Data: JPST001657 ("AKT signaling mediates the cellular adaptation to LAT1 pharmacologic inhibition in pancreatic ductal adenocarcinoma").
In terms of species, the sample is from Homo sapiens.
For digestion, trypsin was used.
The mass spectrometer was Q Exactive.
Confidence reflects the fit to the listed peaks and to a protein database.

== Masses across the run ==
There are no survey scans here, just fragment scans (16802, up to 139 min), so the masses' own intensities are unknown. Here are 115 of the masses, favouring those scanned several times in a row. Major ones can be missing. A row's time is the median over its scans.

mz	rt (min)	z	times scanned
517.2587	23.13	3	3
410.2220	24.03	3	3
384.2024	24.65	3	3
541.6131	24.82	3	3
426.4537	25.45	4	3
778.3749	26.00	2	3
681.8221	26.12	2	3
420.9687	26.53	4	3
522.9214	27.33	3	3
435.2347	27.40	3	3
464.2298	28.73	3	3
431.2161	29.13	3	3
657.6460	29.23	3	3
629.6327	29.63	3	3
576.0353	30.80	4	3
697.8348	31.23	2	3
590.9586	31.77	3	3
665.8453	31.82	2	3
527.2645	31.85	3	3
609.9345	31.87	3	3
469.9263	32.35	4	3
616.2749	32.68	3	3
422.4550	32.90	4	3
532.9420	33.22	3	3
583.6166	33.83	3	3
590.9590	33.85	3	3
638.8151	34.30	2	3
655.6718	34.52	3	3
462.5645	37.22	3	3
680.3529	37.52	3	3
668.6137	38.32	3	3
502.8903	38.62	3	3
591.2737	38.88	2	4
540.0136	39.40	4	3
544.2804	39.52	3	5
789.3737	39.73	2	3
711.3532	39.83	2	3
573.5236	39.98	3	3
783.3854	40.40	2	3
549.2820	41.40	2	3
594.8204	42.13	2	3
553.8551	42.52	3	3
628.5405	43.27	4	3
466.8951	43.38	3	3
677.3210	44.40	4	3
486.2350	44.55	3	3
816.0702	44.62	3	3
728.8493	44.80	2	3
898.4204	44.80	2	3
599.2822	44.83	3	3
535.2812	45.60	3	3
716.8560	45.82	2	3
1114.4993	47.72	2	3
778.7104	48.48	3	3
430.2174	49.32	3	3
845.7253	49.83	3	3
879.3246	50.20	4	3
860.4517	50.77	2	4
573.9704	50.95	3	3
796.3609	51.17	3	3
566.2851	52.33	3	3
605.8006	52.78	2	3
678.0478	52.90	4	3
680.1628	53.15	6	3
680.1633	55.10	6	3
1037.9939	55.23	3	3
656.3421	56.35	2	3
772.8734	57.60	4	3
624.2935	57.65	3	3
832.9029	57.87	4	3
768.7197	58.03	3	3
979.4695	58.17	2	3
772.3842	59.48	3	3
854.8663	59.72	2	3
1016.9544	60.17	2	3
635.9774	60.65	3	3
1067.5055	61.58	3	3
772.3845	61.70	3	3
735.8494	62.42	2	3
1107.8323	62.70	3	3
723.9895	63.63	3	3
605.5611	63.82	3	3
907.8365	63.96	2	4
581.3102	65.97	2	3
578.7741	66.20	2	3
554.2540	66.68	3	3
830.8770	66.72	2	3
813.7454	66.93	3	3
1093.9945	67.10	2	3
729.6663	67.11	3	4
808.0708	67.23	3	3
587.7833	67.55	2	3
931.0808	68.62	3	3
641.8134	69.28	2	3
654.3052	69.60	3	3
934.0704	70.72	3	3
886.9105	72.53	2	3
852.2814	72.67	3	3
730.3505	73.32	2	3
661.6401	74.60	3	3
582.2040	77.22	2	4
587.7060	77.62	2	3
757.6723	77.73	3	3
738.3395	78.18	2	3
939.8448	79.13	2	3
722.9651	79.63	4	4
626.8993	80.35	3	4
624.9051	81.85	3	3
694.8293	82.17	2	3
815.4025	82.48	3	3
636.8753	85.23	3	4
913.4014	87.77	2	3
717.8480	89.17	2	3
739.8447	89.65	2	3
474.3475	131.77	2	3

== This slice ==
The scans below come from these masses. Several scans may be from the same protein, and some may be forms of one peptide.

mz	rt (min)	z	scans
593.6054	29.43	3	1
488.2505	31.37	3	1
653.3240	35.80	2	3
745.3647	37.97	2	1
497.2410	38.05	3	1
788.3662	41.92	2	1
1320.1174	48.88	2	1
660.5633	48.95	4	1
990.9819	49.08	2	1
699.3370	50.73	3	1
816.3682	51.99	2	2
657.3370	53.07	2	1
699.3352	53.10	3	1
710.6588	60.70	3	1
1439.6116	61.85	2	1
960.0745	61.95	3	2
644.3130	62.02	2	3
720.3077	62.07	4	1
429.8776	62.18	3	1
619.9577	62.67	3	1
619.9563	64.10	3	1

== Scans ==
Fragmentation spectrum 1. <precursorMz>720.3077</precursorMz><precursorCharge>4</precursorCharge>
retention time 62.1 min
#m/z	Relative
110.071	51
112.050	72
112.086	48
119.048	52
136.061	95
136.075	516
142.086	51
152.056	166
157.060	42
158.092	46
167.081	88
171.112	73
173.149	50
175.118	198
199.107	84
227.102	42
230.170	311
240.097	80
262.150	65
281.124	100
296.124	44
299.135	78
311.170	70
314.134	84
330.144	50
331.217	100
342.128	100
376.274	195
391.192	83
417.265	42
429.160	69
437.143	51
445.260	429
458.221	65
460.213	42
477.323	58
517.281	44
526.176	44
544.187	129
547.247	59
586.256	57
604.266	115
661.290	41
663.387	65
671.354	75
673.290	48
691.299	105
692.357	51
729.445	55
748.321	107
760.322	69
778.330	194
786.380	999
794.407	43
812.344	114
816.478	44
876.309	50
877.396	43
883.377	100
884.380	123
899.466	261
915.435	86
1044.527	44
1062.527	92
Best hit: [TMT6plex]-TNPEDIYPSNPTDDDVSSGSS[Phospho]SER (confidence 0.85); else [TMT6plex]-TNPEDIYPSNPTDDDVSSGS[Phospho]SSER (confidence 0.10); else [TMT6plex]-TNPEDIYPSNPTDDDVSSGSSS[Phospho]ER (confidence 0.05)
Protein: CD44 antigen (CD44, P16070)
Interpreted peaks, taking the likeliest candidate:
175.12 → y1+
391.19 → y3+
876.31 → y8+
331.22 → b1+
445.26 → b2+
671.35 → b4+
786.38 → b5+
899.47 → b6+
1062.53 → b7+
158.09 → y1-NH3+
460.21 → y4-H3PO4+
547.25 → y5-H3PO4+
604.27 → y6-H3PO4+
691.30 → y7-H3PO4+
778.33 → y8-H3PO4+
877.40 → y9-H3PO4+
417.27 → a2+
171.11 → PT-CO internal
199.11 → PT internal
227.10 → PE internal
281.12 → PSN-H2O internal
296.12 → PTD-H2O internal
299.14 → PSN internal
314.13 → PTD internal
342.13 → PED internal
429.16 → PTDD internal
544.19 → PTDDD internal
112.09 → immonium R-NH3
136.08 → immonium Y
230.17 → intact tag

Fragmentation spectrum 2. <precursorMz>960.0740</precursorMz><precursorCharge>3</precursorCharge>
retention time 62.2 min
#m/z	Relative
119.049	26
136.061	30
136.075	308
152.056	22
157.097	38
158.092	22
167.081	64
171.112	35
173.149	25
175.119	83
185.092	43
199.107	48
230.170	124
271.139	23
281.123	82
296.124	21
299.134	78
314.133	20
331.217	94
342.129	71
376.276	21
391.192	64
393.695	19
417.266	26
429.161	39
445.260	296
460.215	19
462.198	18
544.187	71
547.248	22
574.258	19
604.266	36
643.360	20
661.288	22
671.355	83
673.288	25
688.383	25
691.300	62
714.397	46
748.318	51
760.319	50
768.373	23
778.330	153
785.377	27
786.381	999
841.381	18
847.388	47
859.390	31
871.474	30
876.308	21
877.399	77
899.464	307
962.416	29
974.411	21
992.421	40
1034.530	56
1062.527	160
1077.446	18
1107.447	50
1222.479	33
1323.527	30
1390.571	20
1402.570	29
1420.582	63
The same neutral mass as scan 1, in a different charge state and at about the same time. Recurring here: scan 1's b2+, b4+, b5+, b6+, b7+, y1+, y3+ and y8+.
Best hit: [TMT6plex]-TNPEDIYPSNPTDDDVSSGSS[Phospho]SER (confidence 0.80); else [TMT6plex]-TNPEDIYPSNPTDDDVSSGS[Phospho]SSER (confidence 0.15)
Protein: CD44 antigen (CD44, P16070)
Interpreted peaks, taking the likeliest candidate:
175.12 → y1+
391.19 → y3+
876.31 → y8+
331.22 → b1+
445.26 → b2+
671.36 → b4+
786.38 → b5+
899.46 → b6+
1062.53 → b7+
158.09 → y1-NH3+
460.22 → y4-H3PO4+
547.25 → y5-H3PO4+
604.27 → y6-H3PO4+
691.30 → y7-H3PO4+
778.33 → y8-H3PO4+
877.40 → y9-H3PO4+
992.42 → y10-H3PO4+
1107.45 → y11-H3PO4+
1222.48 → y12-H3PO4+
1323.53 → y13-H3PO4+
1420.58 → y14-H3PO4+
768.37 → b5-H2O+
417.27 → a2+
643.36 → a4+
871.47 → a6+
1034.53 → a7+
157.10 → PS-CO internal
167.08 → PS-H2O internal
171.11 → PT-CO internal
185.09 → PS internal
199.11 → PT internal
281.12 → PSN-H2O internal
296.12 → PTD-H2O internal
299.13 → PSN internal
314.13 → PTD internal
342.13 → PED internal
429.16 → PTDD internal
462.20 → YPSN internal
544.19 → PTDDD internal
136.08 → immonium Y
230.17 → intact tag

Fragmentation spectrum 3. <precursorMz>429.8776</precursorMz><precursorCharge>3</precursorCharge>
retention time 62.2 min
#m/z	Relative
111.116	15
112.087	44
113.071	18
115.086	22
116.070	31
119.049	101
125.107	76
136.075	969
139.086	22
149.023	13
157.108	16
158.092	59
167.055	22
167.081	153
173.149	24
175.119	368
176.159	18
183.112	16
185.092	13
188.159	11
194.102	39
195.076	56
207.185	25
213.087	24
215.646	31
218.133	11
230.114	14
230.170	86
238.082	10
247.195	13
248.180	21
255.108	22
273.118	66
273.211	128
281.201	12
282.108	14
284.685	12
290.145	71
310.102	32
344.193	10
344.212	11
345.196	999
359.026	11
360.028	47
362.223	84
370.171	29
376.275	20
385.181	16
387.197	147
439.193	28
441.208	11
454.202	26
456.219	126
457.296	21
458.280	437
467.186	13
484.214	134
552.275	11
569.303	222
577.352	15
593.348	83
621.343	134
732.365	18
Best hit: [TMT6plex]-DIYLS[Phospho]PDR (confidence 0.99)
Protein: U2 small nuclear ribonucleoprotein auxiliary factor 35 kDa subunit-related protein 2 (ZRSR2, Q15696)
Interpreted peaks:
175.12 → y1+
290.15 → y2+
387.20 → y3+
194.10 → y3++
345.20 → b1+
458.28 → b2+
621.34 → b3+
157.11 → y1-H2O+
158.09 → y1-NH3+
273.12 → y2-NH3+
370.17 → y3-NH3+
456.22 → y4-H3PO4+
569.30 → y5-H3PO4+
732.37 → y6-H3PO4+
593.35 → a3+
185.09 → PD-CO internal
213.09 → PD internal
112.09 → immonium R-NH3
136.08 → immonium Y
230.17 → intact tag

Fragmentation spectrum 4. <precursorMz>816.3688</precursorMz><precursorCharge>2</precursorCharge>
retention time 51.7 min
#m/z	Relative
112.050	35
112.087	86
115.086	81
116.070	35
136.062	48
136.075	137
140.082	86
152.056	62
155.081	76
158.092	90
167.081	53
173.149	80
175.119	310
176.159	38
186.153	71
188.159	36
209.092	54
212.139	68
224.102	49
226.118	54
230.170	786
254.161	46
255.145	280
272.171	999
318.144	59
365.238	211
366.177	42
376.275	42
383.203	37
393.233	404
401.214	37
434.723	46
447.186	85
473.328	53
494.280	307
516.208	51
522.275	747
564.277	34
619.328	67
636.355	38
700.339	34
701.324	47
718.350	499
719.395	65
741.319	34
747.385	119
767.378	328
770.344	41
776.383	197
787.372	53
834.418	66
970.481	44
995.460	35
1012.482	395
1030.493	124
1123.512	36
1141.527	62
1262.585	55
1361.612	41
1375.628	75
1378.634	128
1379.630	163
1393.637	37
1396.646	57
Best hit: [TMT6plex]-YEPQS[Phospho]PGYEPR (confidence 0.99)
Protein: Zinc finger protein 768 (ZNF768, Q9H5H4)
Interpreted peaks:
175.12 → y1+
272.17 → y2+
401.21 → y3+
564.28 → y4+
718.35 → y6+
393.23 → b1+
522.28 → b2+
619.33 → b3+
747.39 → b4+
158.09 → y1-NH3+
254.16 → y2-H2O+
255.15 → y2-NH3+
383.20 → y3-H2O+
700.34 → y6-H2O+
701.32 → y6-NH3+
787.37 → y7-H3PO4+
1012.48 → y9-H3PO4+
1141.53 → y10-H3PO4+
970.48 → b7-H3PO4+
1262.59 → b9-H3PO4+
365.24 → a1+
494.28 → a2+
719.40 → a4+
767.38 → prec-H3PO4++
155.08 → PG internal
226.12 → PQ internal
318.14 → PGY internal
447.19 → PGYE internal
112.09 → immonium R-NH3
136.08 → immonium Y
230.17 → intact tag

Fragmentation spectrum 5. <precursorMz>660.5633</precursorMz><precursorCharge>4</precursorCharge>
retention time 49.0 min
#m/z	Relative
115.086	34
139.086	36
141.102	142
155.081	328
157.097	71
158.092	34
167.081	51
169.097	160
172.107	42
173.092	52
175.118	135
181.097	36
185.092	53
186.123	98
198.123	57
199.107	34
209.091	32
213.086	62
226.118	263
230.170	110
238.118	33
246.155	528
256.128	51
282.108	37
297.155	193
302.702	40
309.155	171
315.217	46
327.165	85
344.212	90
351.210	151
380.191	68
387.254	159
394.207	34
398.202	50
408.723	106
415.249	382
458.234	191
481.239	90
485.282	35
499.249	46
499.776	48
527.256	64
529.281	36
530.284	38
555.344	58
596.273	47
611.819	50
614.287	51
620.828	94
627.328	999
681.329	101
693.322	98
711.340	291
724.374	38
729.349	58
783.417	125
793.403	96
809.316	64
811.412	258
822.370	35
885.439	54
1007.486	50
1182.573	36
Best hit: [TMT6plex]-GGAPDPSPGATATPGAPAQPSS[Phospho]PDAR (confidence 0.95)
Protein: Zinc finger and BTB domain-containing protein 7A (ZBTB7A, O95365)
Interpreted peaks:
175.12 → y1+
246.16 → y2+
181.10 → y3++
458.23 → y4+
809.32 → y7+
344.21 → b2+
415.25 → b3+
627.33 → b5+
724.37 → b6+
811.41 → b7+
158.09 → y1-NH3+
527.26 → y5-H3PO4+
614.29 → y6-H3PO4+
711.34 → y7-H3PO4+
1007.49 → y10-H3PO4+
793.40 → b7-H2O+
387.25 → a3+
783.42 → a7+
141.10 → AP-CO internal
155.08 → PG internal
157.10 → PS-CO internal
167.08 → PS-H2O internal
169.10 → AP internal
173.09 → AT internal
185.09 → PS internal
198.12 → QP-CO internal
199.11 → TP internal
213.09 → PD internal
226.12 → QP internal
238.12 → TPG-H2O internal
256.13 → TPG internal
297.16 → PAQ internal
327.17 → PGAT internal
394.21 → PAQP internal
398.20 → PGATA internal
481.24 → PAQPS internal
499.25 → PGATAT internal
230.17 → intact tag

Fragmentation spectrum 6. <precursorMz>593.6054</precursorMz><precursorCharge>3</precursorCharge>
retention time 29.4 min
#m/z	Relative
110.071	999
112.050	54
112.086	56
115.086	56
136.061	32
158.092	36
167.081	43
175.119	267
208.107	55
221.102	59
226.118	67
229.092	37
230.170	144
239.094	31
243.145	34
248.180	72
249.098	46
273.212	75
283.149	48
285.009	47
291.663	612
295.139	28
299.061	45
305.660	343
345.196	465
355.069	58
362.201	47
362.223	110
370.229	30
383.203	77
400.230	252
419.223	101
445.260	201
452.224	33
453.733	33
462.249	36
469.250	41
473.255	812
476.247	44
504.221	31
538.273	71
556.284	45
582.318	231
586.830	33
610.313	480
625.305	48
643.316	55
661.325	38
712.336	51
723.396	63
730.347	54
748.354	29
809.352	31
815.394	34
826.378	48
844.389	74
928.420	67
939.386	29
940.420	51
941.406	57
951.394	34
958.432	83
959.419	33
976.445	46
Best hit: [TMT6plex]-DQHLNNSSSS[Phospho]PQR (confidence 0.90)
Protein: Pericentriolar material 1 protein (PCM1, Q15154)
Interpreted peaks:
175.12 → y1+
400.23 → y3+
345.20 → b1+
473.26 → b2+
610.31 → b3+
305.66 → b3++
723.40 → b4+
362.20 → b4++
419.22 → b5++
476.25 → b6++
158.09 → y1-NH3+
383.20 → y3-NH3+
469.25 → y4-H3PO4+
556.28 → y5-H3PO4+
643.32 → y6-H3PO4+
730.35 → y7-H3PO4+
844.39 → y8-H3PO4+
958.43 → y9-H3PO4+
445.26 → a2+
582.32 → a3+
226.12 → PQ internal
229.09 → NN internal
110.07 → immonium H
112.09 → immonium R-NH3
230.17 → intact tag

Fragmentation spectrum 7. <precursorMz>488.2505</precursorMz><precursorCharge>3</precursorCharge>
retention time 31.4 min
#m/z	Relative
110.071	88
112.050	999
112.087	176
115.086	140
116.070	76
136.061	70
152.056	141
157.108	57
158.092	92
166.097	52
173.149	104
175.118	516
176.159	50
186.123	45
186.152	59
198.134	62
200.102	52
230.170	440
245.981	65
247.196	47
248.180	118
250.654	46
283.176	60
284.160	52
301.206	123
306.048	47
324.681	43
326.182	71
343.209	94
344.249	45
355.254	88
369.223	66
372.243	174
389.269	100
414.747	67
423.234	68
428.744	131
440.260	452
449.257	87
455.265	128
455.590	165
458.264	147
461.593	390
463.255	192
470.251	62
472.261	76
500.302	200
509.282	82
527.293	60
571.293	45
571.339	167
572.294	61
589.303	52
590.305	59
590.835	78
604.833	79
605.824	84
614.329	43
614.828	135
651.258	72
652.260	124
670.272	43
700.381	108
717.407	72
Best hit: [TMT6plex]-AAQAERS[Phospho]PPAR (confidence 0.99)
Protein: Zinc finger protein 445 (ZNF445, P59923)
Interpreted peaks:
175.12 → y1+
343.21 → y3+
440.26 → y4+
301.21 → b1+
372.24 → b2+
500.30 → b3+
571.34 → b4+
700.38 → b5+
428.74 → b6++
157.11 → y1-H2O+
158.09 → y1-NH3+
326.18 → y3-NH3+
423.23 → y4-NH3+
509.28 → y5-H3PO4+
463.26 → b7-H3PO4++
344.25 → a2+
455.59 → prec-H3PO4+++
112.09 → immonium R-NH3
230.17 → intact tag

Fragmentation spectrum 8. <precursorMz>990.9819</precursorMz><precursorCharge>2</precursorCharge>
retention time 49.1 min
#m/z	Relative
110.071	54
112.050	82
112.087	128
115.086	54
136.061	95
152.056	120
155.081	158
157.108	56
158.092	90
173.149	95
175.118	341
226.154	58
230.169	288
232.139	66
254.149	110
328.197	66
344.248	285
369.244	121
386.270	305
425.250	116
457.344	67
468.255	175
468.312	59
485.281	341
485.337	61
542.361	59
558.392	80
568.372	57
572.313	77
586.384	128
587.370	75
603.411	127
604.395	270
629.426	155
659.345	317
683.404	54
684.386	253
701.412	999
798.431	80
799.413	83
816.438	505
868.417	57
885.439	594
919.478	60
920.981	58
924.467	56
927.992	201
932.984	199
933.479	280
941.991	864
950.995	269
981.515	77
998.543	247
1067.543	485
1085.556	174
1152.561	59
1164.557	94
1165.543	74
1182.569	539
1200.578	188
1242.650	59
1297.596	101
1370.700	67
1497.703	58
Best hit: [TMT6plex]-RVT[Phospho]N[Deamidated]DISPESSPGVGR (confidence 0.85)
Protein: Pericentriolar material 1 protein (PCM1, Q15154)
Interpreted peaks:
175.12 → y1+
232.14 → y2+
485.28 → y5+
572.31 → y6+
659.35 → y7+
885.44 → y9+
1085.56 → y11+
1200.58 → y12+
386.27 → b1+
485.34 → b2+
157.11 → y1-H2O+
158.09 → y1-NH3+
468.26 → y5-NH3+
868.42 → y9-NH3+
1067.54 → y11-H2O+
1182.57 → y12-H2O+
1297.60 → y13-H2O+
1497.70 → y15-H3PO4+
468.31 → b2-NH3+
568.37 → b3-H3PO4+
683.40 → b4-H3PO4+
798.43 → b5-H3PO4+
998.54 → b7-H3PO4+
457.34 → a2+
941.99 → prec-H3PO4++
155.08 → PG internal
254.15 → PGV internal
112.09 → immonium R-NH3
230.17 → intact tag

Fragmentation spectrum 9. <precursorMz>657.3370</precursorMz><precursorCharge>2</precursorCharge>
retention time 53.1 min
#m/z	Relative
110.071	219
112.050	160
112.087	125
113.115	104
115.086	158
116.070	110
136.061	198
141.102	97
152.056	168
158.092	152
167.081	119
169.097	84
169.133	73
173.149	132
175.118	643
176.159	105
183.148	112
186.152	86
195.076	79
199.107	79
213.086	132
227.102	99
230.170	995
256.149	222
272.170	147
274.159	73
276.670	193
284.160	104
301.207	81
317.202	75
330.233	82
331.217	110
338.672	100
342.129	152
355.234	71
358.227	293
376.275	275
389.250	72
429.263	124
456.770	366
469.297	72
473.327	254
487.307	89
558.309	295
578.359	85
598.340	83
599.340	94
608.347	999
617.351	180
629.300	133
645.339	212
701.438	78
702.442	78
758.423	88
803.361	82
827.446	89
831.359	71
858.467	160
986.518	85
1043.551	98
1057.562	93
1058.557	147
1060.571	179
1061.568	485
Best hit: [TMT6plex]-QAESLS[Phospho]LTR (confidence 0.95)
Protein: Pericentriolar material 1 protein (PCM1, Q15154)
Interpreted peaks:
175.12 → y1+
389.25 → y3+
358.23 → b1+
429.26 → b2+
558.31 → b3+
645.34 → b4+
758.42 → b5+
158.09 → y1-NH3+
858.47 → y8-H3PO4+
827.45 → b6-H3PO4+
330.23 → a1+
608.35 → prec-H3PO4++
112.09 → immonium R-NH3
230.17 → intact tag

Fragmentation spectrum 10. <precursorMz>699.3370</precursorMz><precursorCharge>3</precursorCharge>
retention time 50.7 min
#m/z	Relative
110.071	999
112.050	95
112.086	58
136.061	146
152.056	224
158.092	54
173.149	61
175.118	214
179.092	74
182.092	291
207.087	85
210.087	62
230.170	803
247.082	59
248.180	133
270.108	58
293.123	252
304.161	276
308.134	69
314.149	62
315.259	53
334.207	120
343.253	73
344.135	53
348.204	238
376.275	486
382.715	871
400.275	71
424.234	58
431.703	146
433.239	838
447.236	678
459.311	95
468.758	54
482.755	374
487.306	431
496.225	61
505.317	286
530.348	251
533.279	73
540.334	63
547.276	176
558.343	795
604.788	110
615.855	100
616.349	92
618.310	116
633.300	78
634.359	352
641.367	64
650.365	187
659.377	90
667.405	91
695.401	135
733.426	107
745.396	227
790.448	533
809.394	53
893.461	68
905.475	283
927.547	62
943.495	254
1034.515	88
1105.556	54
Best hit: [TMT6plex]-LGSAHS[Phospho]EAEN[Deamidated]GVEEK[TMT6plex] (confidence 0.90)
Protein: GRAM domain-containing protein 2B (GRAMD2B, Q96HH9)
Interpreted peaks:
376.28 → y1+
505.32 → y2+
634.36 → y3+
733.43 → y4+
790.45 → y5+
905.48 → y6+
1034.52 → y7+
1105.56 → y8+
343.25 → b1+
400.28 → b2+
487.31 → b3+
558.34 → b4+
695.40 → b5+
348.20 → b5++
431.70 → b6++
496.23 → b7++
616.35 → y3-H2O+
540.33 → b4-H2O+
382.72 → b6-H3PO4++
893.46 → b7-H3PO4+
447.24 → b7-H3PO4++
482.76 → b8-H3PO4++
547.28 → b9-H3PO4++
604.79 → b10-H3PO4++
633.30 → b11-H3PO4++
315.26 → a1+
459.31 → a3+
530.35 → a4+
667.41 → a5+
110.07 → immonium H
230.17 → intact tag

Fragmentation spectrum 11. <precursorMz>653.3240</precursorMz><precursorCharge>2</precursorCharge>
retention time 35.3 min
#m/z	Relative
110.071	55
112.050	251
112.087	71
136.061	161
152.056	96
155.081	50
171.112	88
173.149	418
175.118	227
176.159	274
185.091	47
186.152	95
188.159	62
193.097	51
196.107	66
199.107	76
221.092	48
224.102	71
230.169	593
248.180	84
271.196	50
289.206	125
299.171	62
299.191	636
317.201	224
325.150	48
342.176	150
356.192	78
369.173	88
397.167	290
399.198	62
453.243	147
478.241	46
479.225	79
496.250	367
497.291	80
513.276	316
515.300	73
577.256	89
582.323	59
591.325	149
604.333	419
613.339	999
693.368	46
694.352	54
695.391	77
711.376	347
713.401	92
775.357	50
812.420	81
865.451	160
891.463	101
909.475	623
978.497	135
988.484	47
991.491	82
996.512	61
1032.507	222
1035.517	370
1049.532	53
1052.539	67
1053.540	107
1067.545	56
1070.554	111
Best hit: [TMT6plex]-S[Phospho]PTPTPGPSR (confidence 0.99)
Protein: Histone H3-like centromeric protein A (CENPA, P49450)
Interpreted peaks:
175.12 → y1+
513.28 → y5+
711.38 → y7+
356.19 → y7++
812.42 → y8+
909.48 → y9+
397.17 → b1+
342.18 → y3-NH3+
399.20 → y4-NH3+
496.25 → y5-NH3+
693.37 → y7-H2O+
694.35 → y7-NH3+
891.46 → y9-H2O+
497.29 → b3-H3PO4+
577.26 → b3-H2O+
695.39 → b5-H3PO4+
775.36 → b5-H2O+
369.17 → a1+
604.33 → prec-H3PO4++
112.09 → immonium R-NH3
230.17 → intact tag

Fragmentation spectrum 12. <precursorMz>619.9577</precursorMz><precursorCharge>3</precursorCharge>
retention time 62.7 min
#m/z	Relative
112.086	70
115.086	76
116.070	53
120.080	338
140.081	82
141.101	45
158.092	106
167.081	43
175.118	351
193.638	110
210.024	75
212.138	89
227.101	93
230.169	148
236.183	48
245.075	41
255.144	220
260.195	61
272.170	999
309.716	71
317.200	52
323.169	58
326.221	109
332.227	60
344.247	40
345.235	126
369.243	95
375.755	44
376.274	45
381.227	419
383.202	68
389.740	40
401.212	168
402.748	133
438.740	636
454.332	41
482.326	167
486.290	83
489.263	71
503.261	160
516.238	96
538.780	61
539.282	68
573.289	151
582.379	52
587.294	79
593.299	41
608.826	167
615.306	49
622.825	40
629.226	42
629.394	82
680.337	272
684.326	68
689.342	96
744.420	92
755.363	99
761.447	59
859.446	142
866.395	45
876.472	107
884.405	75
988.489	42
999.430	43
Best hit: [TMT6plex]-RLFDDEAS[Phospho]VDEPR (confidence 0.99)
Protein: InaD-like protein (PATJ, Q8NI35)
Interpreted peaks:
175.12 → y1+
272.17 → y2+
401.21 → y3+
516.24 → y4+
615.31 → y5+
193.64 → b1++
761.45 → b4+
381.23 → b4++
876.47 → b5+
438.74 → b5++
503.26 → b6++
538.78 → b7++
158.09 → y1-NH3+
255.14 → y2-NH3+
383.20 → y3-H2O+
684.33 → y6-H3PO4+
755.36 → y7-H3PO4+
884.41 → y8-H3PO4+
999.43 → y9-H3PO4+
482.33 → b2-NH3+
629.39 → b3-NH3+
744.42 → b4-NH3+
859.45 → b5-NH3+
988.49 → b6-NH3+
573.29 → b8-H3PO4++
622.83 → b9-H3PO4++
680.34 → b10-H3PO4++
587.29 → prec-H3PO4+++
227.10 → EP internal
245.08 → DE internal
112.09 → immonium R-NH3
120.08 → immonium F
230.17 → intact tag
539.28 → b7++ isotope

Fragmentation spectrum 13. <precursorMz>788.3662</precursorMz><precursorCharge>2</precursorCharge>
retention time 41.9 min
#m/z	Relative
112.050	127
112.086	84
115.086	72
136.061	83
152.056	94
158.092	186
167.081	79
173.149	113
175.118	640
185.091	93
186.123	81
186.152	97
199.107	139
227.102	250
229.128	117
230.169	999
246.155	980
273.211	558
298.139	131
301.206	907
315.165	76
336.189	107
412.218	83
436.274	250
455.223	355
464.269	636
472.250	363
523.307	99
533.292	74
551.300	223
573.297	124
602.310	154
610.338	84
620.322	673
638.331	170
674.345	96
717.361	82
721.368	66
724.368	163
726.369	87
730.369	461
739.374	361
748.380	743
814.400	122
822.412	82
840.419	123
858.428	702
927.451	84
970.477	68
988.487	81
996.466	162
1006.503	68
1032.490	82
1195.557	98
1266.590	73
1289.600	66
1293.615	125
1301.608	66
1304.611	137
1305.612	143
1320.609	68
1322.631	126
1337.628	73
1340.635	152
Best hit: [TMT6plex]-AYSS[Phospho]PSTTPEAR (confidence 0.85); else [TMT6plex]-AYSSPS[Phospho]TTPEAR (confidence 0.10); else [TMT6plex]-AYSSPST[Phospho]TPEAR (confidence 0.05)
Protein: Protein Smaug homolog 1 (SAMD4A, Q9UPU9)
Interpreted peaks, taking the likeliest candidate:
175.12 → y1+
246.16 → y2+
472.25 → y4+
573.30 → y5+
674.35 → y6+
858.43 → y8+
301.21 → b1+
464.27 → b2+
551.30 → b3+
158.09 → y1-NH3+
229.13 → y2-NH3+
455.22 → y4-NH3+
840.42 → y8-H2O+
927.45 → y9-H3PO4+
533.29 → b3-H2O+
620.32 → b4-H3PO4+
1006.50 → b8-H3PO4+
273.21 → a1+
436.27 → a2+
523.31 → a3+
739.37 → prec-H3PO4++
167.08 → PS-H2O internal
185.09 → PS internal
199.11 → TP internal
227.10 → PE internal
298.14 → PEA internal
112.09 → immonium R-NH3
230.17 → intact tag

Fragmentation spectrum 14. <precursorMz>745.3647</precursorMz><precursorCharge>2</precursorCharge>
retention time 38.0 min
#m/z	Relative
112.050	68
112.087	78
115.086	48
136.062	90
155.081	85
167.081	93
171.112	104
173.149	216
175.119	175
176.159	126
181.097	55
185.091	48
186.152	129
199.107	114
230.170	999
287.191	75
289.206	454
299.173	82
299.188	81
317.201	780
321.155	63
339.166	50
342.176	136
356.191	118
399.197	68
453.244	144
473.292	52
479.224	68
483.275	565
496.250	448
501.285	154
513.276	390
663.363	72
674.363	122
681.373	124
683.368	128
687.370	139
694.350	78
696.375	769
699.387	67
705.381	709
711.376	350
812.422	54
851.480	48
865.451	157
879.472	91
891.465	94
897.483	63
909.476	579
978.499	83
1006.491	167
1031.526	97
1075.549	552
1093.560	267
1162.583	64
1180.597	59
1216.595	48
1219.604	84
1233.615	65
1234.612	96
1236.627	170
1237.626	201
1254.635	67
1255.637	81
Against scan 11, the neutral mass is about 184.08 Da heavier. The peaks in common include scan 11's y1+, y5+, y7+, y7++, y8+ and y9+.
Best hit: [TMT6plex]-SPS[Phospho]PTPTPGPSR (confidence 0.95)
Protein: Histone H3-like centromeric protein A (CENPA, P49450)
Interpreted peaks:
175.12 → y1+
513.28 → y5+
711.38 → y7+
356.19 → y7++
812.42 → y8+
909.48 → y9+
317.20 → b1+
342.18 → y3-NH3+
399.20 → y4-NH3+
496.25 → y5-NH3+
694.35 → y7-NH3+
891.47 → y9-H2O+
978.50 → y10-H3PO4+
1075.55 → y11-H3PO4+
483.28 → b3-H3PO4+
681.37 → b5-H3PO4+
879.47 → b7-H3PO4+
289.21 → a1+
696.38 → prec-H3PO4++
155.08 → PG internal
167.08 → PS-H2O internal
171.11 → PT-CO internal
181.10 → PT-H2O internal
185.09 → PS internal
199.11 → PT internal
339.17 → PGPS internal
112.09 → immonium R-NH3
230.17 → intact tag

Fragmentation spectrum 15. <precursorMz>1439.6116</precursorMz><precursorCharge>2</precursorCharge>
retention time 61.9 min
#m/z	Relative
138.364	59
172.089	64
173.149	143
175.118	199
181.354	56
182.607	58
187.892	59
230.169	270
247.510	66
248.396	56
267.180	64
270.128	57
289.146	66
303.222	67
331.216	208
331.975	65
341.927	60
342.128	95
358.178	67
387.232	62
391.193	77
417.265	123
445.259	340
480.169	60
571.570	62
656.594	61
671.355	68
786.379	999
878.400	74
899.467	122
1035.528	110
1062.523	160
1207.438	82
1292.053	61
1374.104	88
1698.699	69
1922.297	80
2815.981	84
Best hit: [TMT6plex]-TNPEDIYPSNPTDDDVSSGSS[Phospho]SER (confidence 0.20); else [TMT6plex]-TNPEDIYPS[Phospho]NPTDDDVSSGSSSER (confidence 0.20); else [TMT6plex]-TNPEDIYPSNPTDDDVSS[Phospho]GSSSER (confidence 0.15); else [TMT6plex]-TNPEDIYPSNPT[Phospho]DDDVSSGSSSER (confidence 0.15)
Protein: CD44 antigen (CD44, P16070), if the peptide is right
Interpreted peaks, taking the likeliest candidate:
175.12 → y1+
391.19 → y3+
331.22 → b1+
445.26 → b2+
671.36 → b4+
786.38 → b5+
899.47 → b6+
1062.52 → b7+
303.22 → a1+
417.27 → a2+
342.13 → PED internal
230.17 → intact tag

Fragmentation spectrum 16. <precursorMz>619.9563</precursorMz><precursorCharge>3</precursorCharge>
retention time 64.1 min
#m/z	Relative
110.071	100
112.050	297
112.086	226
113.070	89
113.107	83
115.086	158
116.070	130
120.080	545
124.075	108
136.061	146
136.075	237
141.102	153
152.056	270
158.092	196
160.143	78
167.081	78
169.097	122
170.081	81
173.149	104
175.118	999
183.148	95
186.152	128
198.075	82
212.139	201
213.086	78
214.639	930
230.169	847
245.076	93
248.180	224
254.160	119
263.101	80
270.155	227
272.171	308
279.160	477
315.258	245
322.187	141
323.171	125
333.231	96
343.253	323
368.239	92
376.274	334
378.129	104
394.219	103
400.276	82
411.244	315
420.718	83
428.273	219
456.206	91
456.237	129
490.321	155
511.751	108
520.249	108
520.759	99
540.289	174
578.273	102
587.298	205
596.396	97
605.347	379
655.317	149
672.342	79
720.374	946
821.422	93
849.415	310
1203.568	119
Best hit: [TMT6plex]-LFDDEAS[Phospho]VDEPRR (confidence 0.99)
Protein: InaD-like protein (PATJ, Q8NI35)
Interpreted peaks:
175.12 → y1+
428.27 → y3+
214.64 → y3++
279.16 → y4++
672.34 → y5+
343.25 → b1+
490.32 → b2+
605.35 → b3+
720.37 → b4+
849.42 → b5+
158.09 → y1-NH3+
411.24 → y3-NH3+
540.29 → y4-NH3+
270.16 → y4-H2O++
655.32 → y5-NH3+
420.72 → y7-H3PO4++
456.24 → y8-H3PO4++
520.76 → y9-H3PO4++
578.27 → y10-H3PO4++
1203.57 → b9-H3PO4+
315.26 → a1+
821.42 → a5+
587.30 → prec-H3PO4+++
245.08 → DE internal
254.16 → PR internal
263.10 → FD internal
378.13 → FDD internal
112.09 → immonium R-NH3
120.08 → immonium F
230.17 → intact tag

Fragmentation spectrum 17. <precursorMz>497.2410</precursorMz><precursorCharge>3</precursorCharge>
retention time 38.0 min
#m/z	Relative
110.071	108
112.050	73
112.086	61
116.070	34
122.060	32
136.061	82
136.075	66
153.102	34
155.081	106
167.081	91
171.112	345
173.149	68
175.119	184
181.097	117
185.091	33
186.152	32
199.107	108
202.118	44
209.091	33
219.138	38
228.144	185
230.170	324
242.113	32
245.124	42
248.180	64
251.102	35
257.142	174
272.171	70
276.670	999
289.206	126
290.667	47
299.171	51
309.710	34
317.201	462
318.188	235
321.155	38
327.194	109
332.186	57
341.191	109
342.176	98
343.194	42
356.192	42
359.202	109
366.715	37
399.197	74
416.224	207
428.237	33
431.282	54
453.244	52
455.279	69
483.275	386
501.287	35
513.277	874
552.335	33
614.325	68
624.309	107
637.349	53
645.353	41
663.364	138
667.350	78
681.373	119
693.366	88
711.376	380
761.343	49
The same neutral mass as scan 14, at another charge and at about the same time. The peaks in common include scan 14's b1+, y1+, y5+, y7+ and y7++.
Best hit: [TMT6plex]-SPS[Phospho]PTPTPGPSR (confidence 0.70); else [TMT6plex]-SPSPT[Phospho]PTPGPSR (confidence 0.25)
Protein: Histone H3-like centromeric protein A (CENPA, P49450)
Interpreted peaks, taking the likeliest candidate:
175.12 → y1+
359.20 → y3+
416.22 → y4+
513.28 → y5+
257.14 → y5++
614.33 → y6+
711.38 → y7+
356.19 → y7++
317.20 → b1+
245.12 → y2-NH3+
341.19 → y3-H2O+
342.18 → y3-NH3+
399.20 → y4-NH3+
693.37 → y7-H2O+
483.28 → b3-H3PO4+
681.37 → b5-H3PO4+
761.34 → b5-H2O+
289.21 → a1+
155.08 → PG internal
167.08 → PS-H2O internal
171.11 → PT-CO internal
181.10 → PT-H2O internal
185.09 → PS internal
199.11 → PT internal
242.11 → GPS internal
112.09 → immonium R-NH3
230.17 → intact tag

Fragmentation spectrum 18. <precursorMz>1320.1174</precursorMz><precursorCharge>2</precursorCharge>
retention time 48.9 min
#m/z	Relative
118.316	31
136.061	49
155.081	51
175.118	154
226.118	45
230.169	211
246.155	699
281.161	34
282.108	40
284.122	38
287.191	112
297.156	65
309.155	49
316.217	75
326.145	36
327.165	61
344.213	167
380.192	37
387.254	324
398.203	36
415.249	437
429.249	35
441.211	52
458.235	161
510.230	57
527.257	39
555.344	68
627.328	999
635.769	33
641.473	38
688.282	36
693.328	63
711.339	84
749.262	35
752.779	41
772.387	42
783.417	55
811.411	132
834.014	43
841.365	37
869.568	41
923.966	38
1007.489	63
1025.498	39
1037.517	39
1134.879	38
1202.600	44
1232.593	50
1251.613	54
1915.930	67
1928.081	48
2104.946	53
Same neutral mass as scan 5, at another charge and at about the same time. The peaks in common include that scan's b2+, b3+, b5+, b7+, y1+, y2+ and y4+.
Best hit: [TMT6plex]-GGAPDPSPGATATPGAPAQPSS[Phospho]PDAR (confidence 0.85)
Protein: Zinc finger and BTB domain-containing protein 7A (ZBTB7A, O95365)
Interpreted peaks:
175.12 → y1+
246.16 → y2+
458.24 → y4+
287.19 → b1+
344.21 → b2+
415.25 → b3+
627.33 → b5+
811.41 → b7+
441.21 → y4-NH3+
527.26 → y5-H3PO4+
711.34 → y7-H3PO4+
1007.49 → y10-H3PO4+
1232.59 → y13-H3PO4+
316.22 → a2+
387.25 → a3+
783.42 → a7+
155.08 → PG internal
226.12 → QP internal
284.12 → APD internal
297.16 → PAQ internal
327.17 → PGAT internal
398.20 → PGATA internal
230.17 → intact tag

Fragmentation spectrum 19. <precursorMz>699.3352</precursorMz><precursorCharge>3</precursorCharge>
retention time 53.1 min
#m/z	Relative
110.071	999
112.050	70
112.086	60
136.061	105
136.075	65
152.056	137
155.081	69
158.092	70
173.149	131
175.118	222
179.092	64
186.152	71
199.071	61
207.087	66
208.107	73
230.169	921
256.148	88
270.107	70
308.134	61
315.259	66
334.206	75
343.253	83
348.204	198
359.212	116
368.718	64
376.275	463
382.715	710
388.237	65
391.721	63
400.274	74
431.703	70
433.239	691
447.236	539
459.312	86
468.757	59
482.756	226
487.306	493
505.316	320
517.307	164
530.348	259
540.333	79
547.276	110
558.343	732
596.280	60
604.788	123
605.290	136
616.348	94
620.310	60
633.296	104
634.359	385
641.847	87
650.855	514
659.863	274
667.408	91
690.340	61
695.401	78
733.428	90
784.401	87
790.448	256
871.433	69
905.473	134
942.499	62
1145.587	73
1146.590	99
Same precursor as scan 10, but 2 min later. Recurring here: scan 10's b5++, b6++, y1+, y2+, y3+, y4+, y5+ and y6+.
Best hit: [TMT6plex]-LGSAHS[Phospho]EAEN[Deamidated]GVEEK[TMT6plex] (confidence 0.90)
Protein: GRAM domain-containing protein 2B (GRAMD2B, Q96HH9)
Interpreted peaks:
376.28 → y1+
505.32 → y2+
634.36 → y3+
733.43 → y4+
790.45 → y5+
905.47 → y6+
343.25 → b1+
400.27 → b2+
487.31 → b3+
558.34 → b4+
695.40 → b5+
348.20 → b5++
431.70 → b6++
616.35 → y3-H2O+
540.33 → b4-H2O+
382.72 → b6-H3PO4++
447.24 → b7-H3PO4++
482.76 → b8-H3PO4++
547.28 → b9-H3PO4++
604.79 → b10-H3PO4++
633.30 → b11-H3PO4++
315.26 → a1+
459.31 → a3+
530.35 → a4+
667.41 → a5+
110.07 → immonium H
230.17 → intact tag
605.29 → b10-H3PO4++ isotope

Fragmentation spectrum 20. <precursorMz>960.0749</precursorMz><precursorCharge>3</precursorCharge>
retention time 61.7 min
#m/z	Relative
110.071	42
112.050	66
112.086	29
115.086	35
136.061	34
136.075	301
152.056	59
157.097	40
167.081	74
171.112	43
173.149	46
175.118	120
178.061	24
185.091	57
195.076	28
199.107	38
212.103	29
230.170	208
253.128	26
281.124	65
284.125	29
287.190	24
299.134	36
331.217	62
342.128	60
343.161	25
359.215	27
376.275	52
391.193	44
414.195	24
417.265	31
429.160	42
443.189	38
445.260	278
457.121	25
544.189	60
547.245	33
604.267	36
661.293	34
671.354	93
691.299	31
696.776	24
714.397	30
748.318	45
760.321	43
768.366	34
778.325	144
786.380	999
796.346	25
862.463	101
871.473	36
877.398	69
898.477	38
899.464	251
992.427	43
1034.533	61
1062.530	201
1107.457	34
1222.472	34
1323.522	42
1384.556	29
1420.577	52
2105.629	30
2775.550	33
Same neutral mass as scan 1, at another charge and at about the same time. Shared peaks include scan 1's b1+, b2+, b4+, b5+, b6+, b7+, y1+ and y3+.
Best hit: [TMT6plex]-TNPEDIYPSNPTDDDVSSGSS[Phospho]SER (confidence 0.55); else [TMT6plex]-TNPEDIYPSNPTDDDVSSGS[Phospho]SSER (confidence 0.40)
Protein: CD44 antigen (CD44, P16070)
Interpreted peaks, taking the likeliest candidate:
175.12 → y1+
391.19 → y3+
331.22 → b1+
445.26 → b2+
671.35 → b4+
786.38 → b5+
899.46 → b6+
1062.53 → b7+
547.25 → y5-H3PO4+
604.27 → y6-H3PO4+
691.30 → y7-H3PO4+
778.33 → y8-H3PO4+
877.40 → y9-H3PO4+
992.43 → y10-H3PO4+
1107.46 → y11-H3PO4+
1222.47 → y12-H3PO4+
1323.52 → y13-H3PO4+
1420.58 → y14-H3PO4+
768.37 → b5-H2O+
417.27 → a2+
871.47 → a6+
1034.53 → a7+
157.10 → PS-CO internal
167.08 → PS-H2O internal
171.11 → PT-CO internal
185.09 → PS internal
199.11 → PT internal
212.10 → NP internal
281.12 → PSN-H2O internal
299.13 → PSN internal
342.13 → PED internal
429.16 → PTDD internal
544.19 → PTDDD internal
112.09 → immonium R-NH3
136.08 → immonium Y
230.17 → intact tag

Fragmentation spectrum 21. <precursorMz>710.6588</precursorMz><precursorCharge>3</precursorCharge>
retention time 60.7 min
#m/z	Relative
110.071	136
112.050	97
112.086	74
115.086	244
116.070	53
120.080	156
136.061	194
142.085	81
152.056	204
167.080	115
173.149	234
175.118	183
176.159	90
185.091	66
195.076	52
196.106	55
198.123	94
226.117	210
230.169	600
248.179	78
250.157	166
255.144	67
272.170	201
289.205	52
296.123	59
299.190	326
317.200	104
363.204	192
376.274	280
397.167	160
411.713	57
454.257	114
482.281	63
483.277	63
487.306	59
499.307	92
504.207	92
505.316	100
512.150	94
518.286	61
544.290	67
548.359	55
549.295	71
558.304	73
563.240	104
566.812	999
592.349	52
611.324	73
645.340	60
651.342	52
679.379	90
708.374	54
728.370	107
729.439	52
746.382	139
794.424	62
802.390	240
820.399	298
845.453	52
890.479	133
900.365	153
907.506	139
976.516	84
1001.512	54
Best hit: [TMT6plex]-S[Phospho]PSFGDPQLS[Phospho]PEARPR (confidence 0.85); else [TMT6plex]-SPS[Phospho]FGDPQLS[Phospho]PEARPR (confidence 0.10)
Protein: a variant or close relative of Supervillin (SVIL, O95425)
Interpreted peaks, taking the likeliest candidate:
175.12 → y1+
272.17 → y2+
499.31 → y4+
250.16 → y4++
363.20 → y6++
397.17 → b1+
900.37 → b6+
255.14 → y2-NH3+
482.28 → y4-NH3+
611.32 → y5-NH3+
708.37 → y6-NH3+
794.42 → y7-H3PO4+
907.51 → y8-H3PO4+
454.26 → y8-H3PO4++
518.29 → y9-H3PO4++
566.81 → y10-H3PO4++
483.28 → b3-H3PO4+
563.24 → b3-H2O+
802.39 → b6-H3PO4+
504.21 → PSFGD internal
112.09 → immonium R-NH3
120.08 → immonium F
230.17 → intact tag

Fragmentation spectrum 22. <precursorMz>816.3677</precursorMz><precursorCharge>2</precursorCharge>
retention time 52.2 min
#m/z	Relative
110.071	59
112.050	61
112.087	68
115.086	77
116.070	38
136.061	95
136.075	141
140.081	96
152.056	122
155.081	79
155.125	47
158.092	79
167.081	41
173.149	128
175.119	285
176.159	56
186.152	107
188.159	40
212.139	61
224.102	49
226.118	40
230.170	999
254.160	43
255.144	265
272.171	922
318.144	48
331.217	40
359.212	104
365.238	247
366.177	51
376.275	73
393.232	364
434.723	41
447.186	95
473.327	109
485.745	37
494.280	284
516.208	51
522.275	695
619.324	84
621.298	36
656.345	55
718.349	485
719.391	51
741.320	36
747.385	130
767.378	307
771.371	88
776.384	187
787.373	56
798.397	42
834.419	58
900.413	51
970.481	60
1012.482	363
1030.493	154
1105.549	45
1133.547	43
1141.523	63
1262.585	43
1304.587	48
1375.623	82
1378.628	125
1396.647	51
Same precursor as scan 4. Recurring here: scan 4's b1+, b2+, b3+, b4+, y1+, y2+ and y6+.
Best hit: [TMT6plex]-YEPQS[Phospho]PGYEPR (confidence 0.99)
Protein: Zinc finger protein 768 (ZNF768, Q9H5H4)
Interpreted peaks:
175.12 → y1+
272.17 → y2+
621.30 → y5+
718.35 → y6+
393.23 → b1+
522.28 → b2+
619.32 → b3+
747.39 → b4+
158.09 → y1-NH3+
254.16 → y2-H2O+
255.14 → y2-NH3+
787.37 → y7-H3PO4+
1012.48 → y9-H3PO4+
1141.52 → y10-H3PO4+
970.48 → b7-H3PO4+
1133.55 → b8-H3PO4+
1262.59 → b9-H3PO4+
365.24 → a1+
494.28 → a2+
719.39 → a4+
767.38 → prec-H3PO4++
155.08 → PG internal
226.12 → PQ internal
318.14 → PGY internal
447.19 → PGYE internal
112.09 → immonium R-NH3
136.08 → immonium Y
230.17 → intact tag

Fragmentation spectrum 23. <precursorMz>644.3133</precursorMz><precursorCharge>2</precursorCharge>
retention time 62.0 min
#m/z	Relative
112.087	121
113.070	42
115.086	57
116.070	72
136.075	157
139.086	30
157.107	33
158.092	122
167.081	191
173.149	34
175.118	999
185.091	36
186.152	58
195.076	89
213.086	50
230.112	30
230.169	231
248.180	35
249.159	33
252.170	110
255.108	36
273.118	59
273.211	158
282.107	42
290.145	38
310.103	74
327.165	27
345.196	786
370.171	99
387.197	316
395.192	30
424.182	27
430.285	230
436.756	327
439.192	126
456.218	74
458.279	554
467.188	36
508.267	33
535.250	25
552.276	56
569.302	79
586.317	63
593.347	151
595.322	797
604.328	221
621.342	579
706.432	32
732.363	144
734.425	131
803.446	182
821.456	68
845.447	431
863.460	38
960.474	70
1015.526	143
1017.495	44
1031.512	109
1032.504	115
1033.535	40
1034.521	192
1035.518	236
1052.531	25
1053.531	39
Same neutral mass as scan 3, in a different charge state and at about the same time. Recurring here: scan 3's b1+, b2+, b3+, y1+, y2+ and y3+.
Best hit: [TMT6plex]-DIYLS[Phospho]PDR (confidence 0.99)
Protein: U2 small nuclear ribonucleoprotein auxiliary factor 35 kDa subunit-related protein 2 (ZRSR2, Q15696)
Interpreted peaks:
175.12 → y1+
290.15 → y2+
387.20 → y3+
345.20 → b1+
458.28 → b2+
621.34 → b3+
734.43 → b4+
157.11 → y1-H2O+
158.09 → y1-NH3+
273.12 → y2-NH3+
370.17 → y3-NH3+
456.22 → y4-H3PO4+
569.30 → y5-H3PO4+
732.36 → y6-H3PO4+
845.45 → y7-H3PO4+
803.45 → b5-H3PO4+
1015.53 → b7-H3PO4+
430.29 → a2+
593.35 → a3+
706.43 → a4+
595.32 → prec-H3PO4++
185.09 → PD-CO internal
213.09 → PD internal
112.09 → immonium R-NH3
136.08 → immonium Y
230.17 → intact tag

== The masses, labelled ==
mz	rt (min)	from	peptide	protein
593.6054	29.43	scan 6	[TMT6plex]-DQHLNNSSSS[Phospho]PQR	PCM1
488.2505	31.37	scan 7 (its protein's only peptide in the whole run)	[TMT6plex]-AAQAERS[Phospho]PPAR	ZNF445 (rests on one peptide)
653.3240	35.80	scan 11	[TMT6plex]-S[Phospho]PTPTPGPSR	CENPA
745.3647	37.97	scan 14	[TMT6plex]-SPS[Phospho]PTPTPGPSR	CENPA
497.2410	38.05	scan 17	[TMT6plex]-SPS[Phospho]PTPTPGPSR (site uncertain)	CENPA
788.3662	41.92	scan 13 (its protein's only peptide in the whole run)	[TMT6plex]-AYSS[Phospho]PSTTPEAR (site uncertain)	SAMD4A (rests on one peptide)
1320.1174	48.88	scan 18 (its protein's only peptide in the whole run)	[TMT6plex]-GGAPDPSPGATATPGAPAQPSS[Phospho]PDAR	ZBTB7A (rests on one peptide)
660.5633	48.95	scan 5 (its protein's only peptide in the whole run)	[TMT6plex]-GGAPDPSPGATATPGAPAQPSS[Phospho]PDAR	ZBTB7A (rests on one peptide)
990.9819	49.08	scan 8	[TMT6plex]-RVT[Phospho]N[Deamidated]DISPESSPGVGR	PCM1
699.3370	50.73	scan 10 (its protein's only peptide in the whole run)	[TMT6plex]-LGSAHS[Phospho]EAEN[Deamidated]GVEEK[TMT6plex]	GRAMD2B (rests on one peptide)
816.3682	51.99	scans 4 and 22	[TMT6plex]-YEPQS[Phospho]PGYEPR	ZNF768
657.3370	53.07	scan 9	[TMT6plex]-QAESLS[Phospho]LTR	PCM1
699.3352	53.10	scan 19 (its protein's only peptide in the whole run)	[TMT6plex]-LGSAHS[Phospho]EAEN[Deamidated]GVEEK[TMT6plex]	GRAMD2B (rests on one peptide)
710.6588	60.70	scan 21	[TMT6plex]-S[Phospho]PSFGDPQLS[Phospho]PEARPR (site uncertain)	a variant or close relative of SVIL
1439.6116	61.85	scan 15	[TMT6plex]-TNPEDIYPSNPTDDDVSSGSS[Phospho]SER (only a guess)	CD44, if the peptide is right
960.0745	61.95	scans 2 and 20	[TMT6plex]-TNPEDIYPSNPTDDDVSSGSS[Phospho]SER (site uncertain)	CD44
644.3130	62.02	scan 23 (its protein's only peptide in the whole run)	[TMT6plex]-DIYLS[Phospho]PDR	ZRSR2 (rests on one peptide)
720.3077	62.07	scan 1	[TMT6plex]-TNPEDIYPSNPTDDDVSSGSS[Phospho]SER (site uncertain)	CD44
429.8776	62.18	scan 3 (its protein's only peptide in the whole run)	[TMT6plex]-DIYLS[Phospho]PDR	ZRSR2 (rests on one peptide)
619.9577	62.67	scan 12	[TMT6plex]-RLFDDEAS[Phospho]VDEPR	PATJ
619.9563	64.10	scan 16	[TMT6plex]-LFDDEAS[Phospho]VDEPRR	PATJ

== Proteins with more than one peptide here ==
- Scans 6, 8 and 9: 3 peptides of Pericentriolar material 1 protein (PCM1, Q15154). These scans cover residues 59-74, 367-375 and 422-434 of its 2024 residues.
- Scans 11, 14 and 17: 2 peptides of Histone H3-like centromeric protein A (CENPA, P49450). These scans cover residues 17-28 of its 140 residues.
- Scans 12 and 16: 2 peptides of InaD-like protein (PATJ, Q8NI35). These scans cover residues 638-651 of its 1801 residues.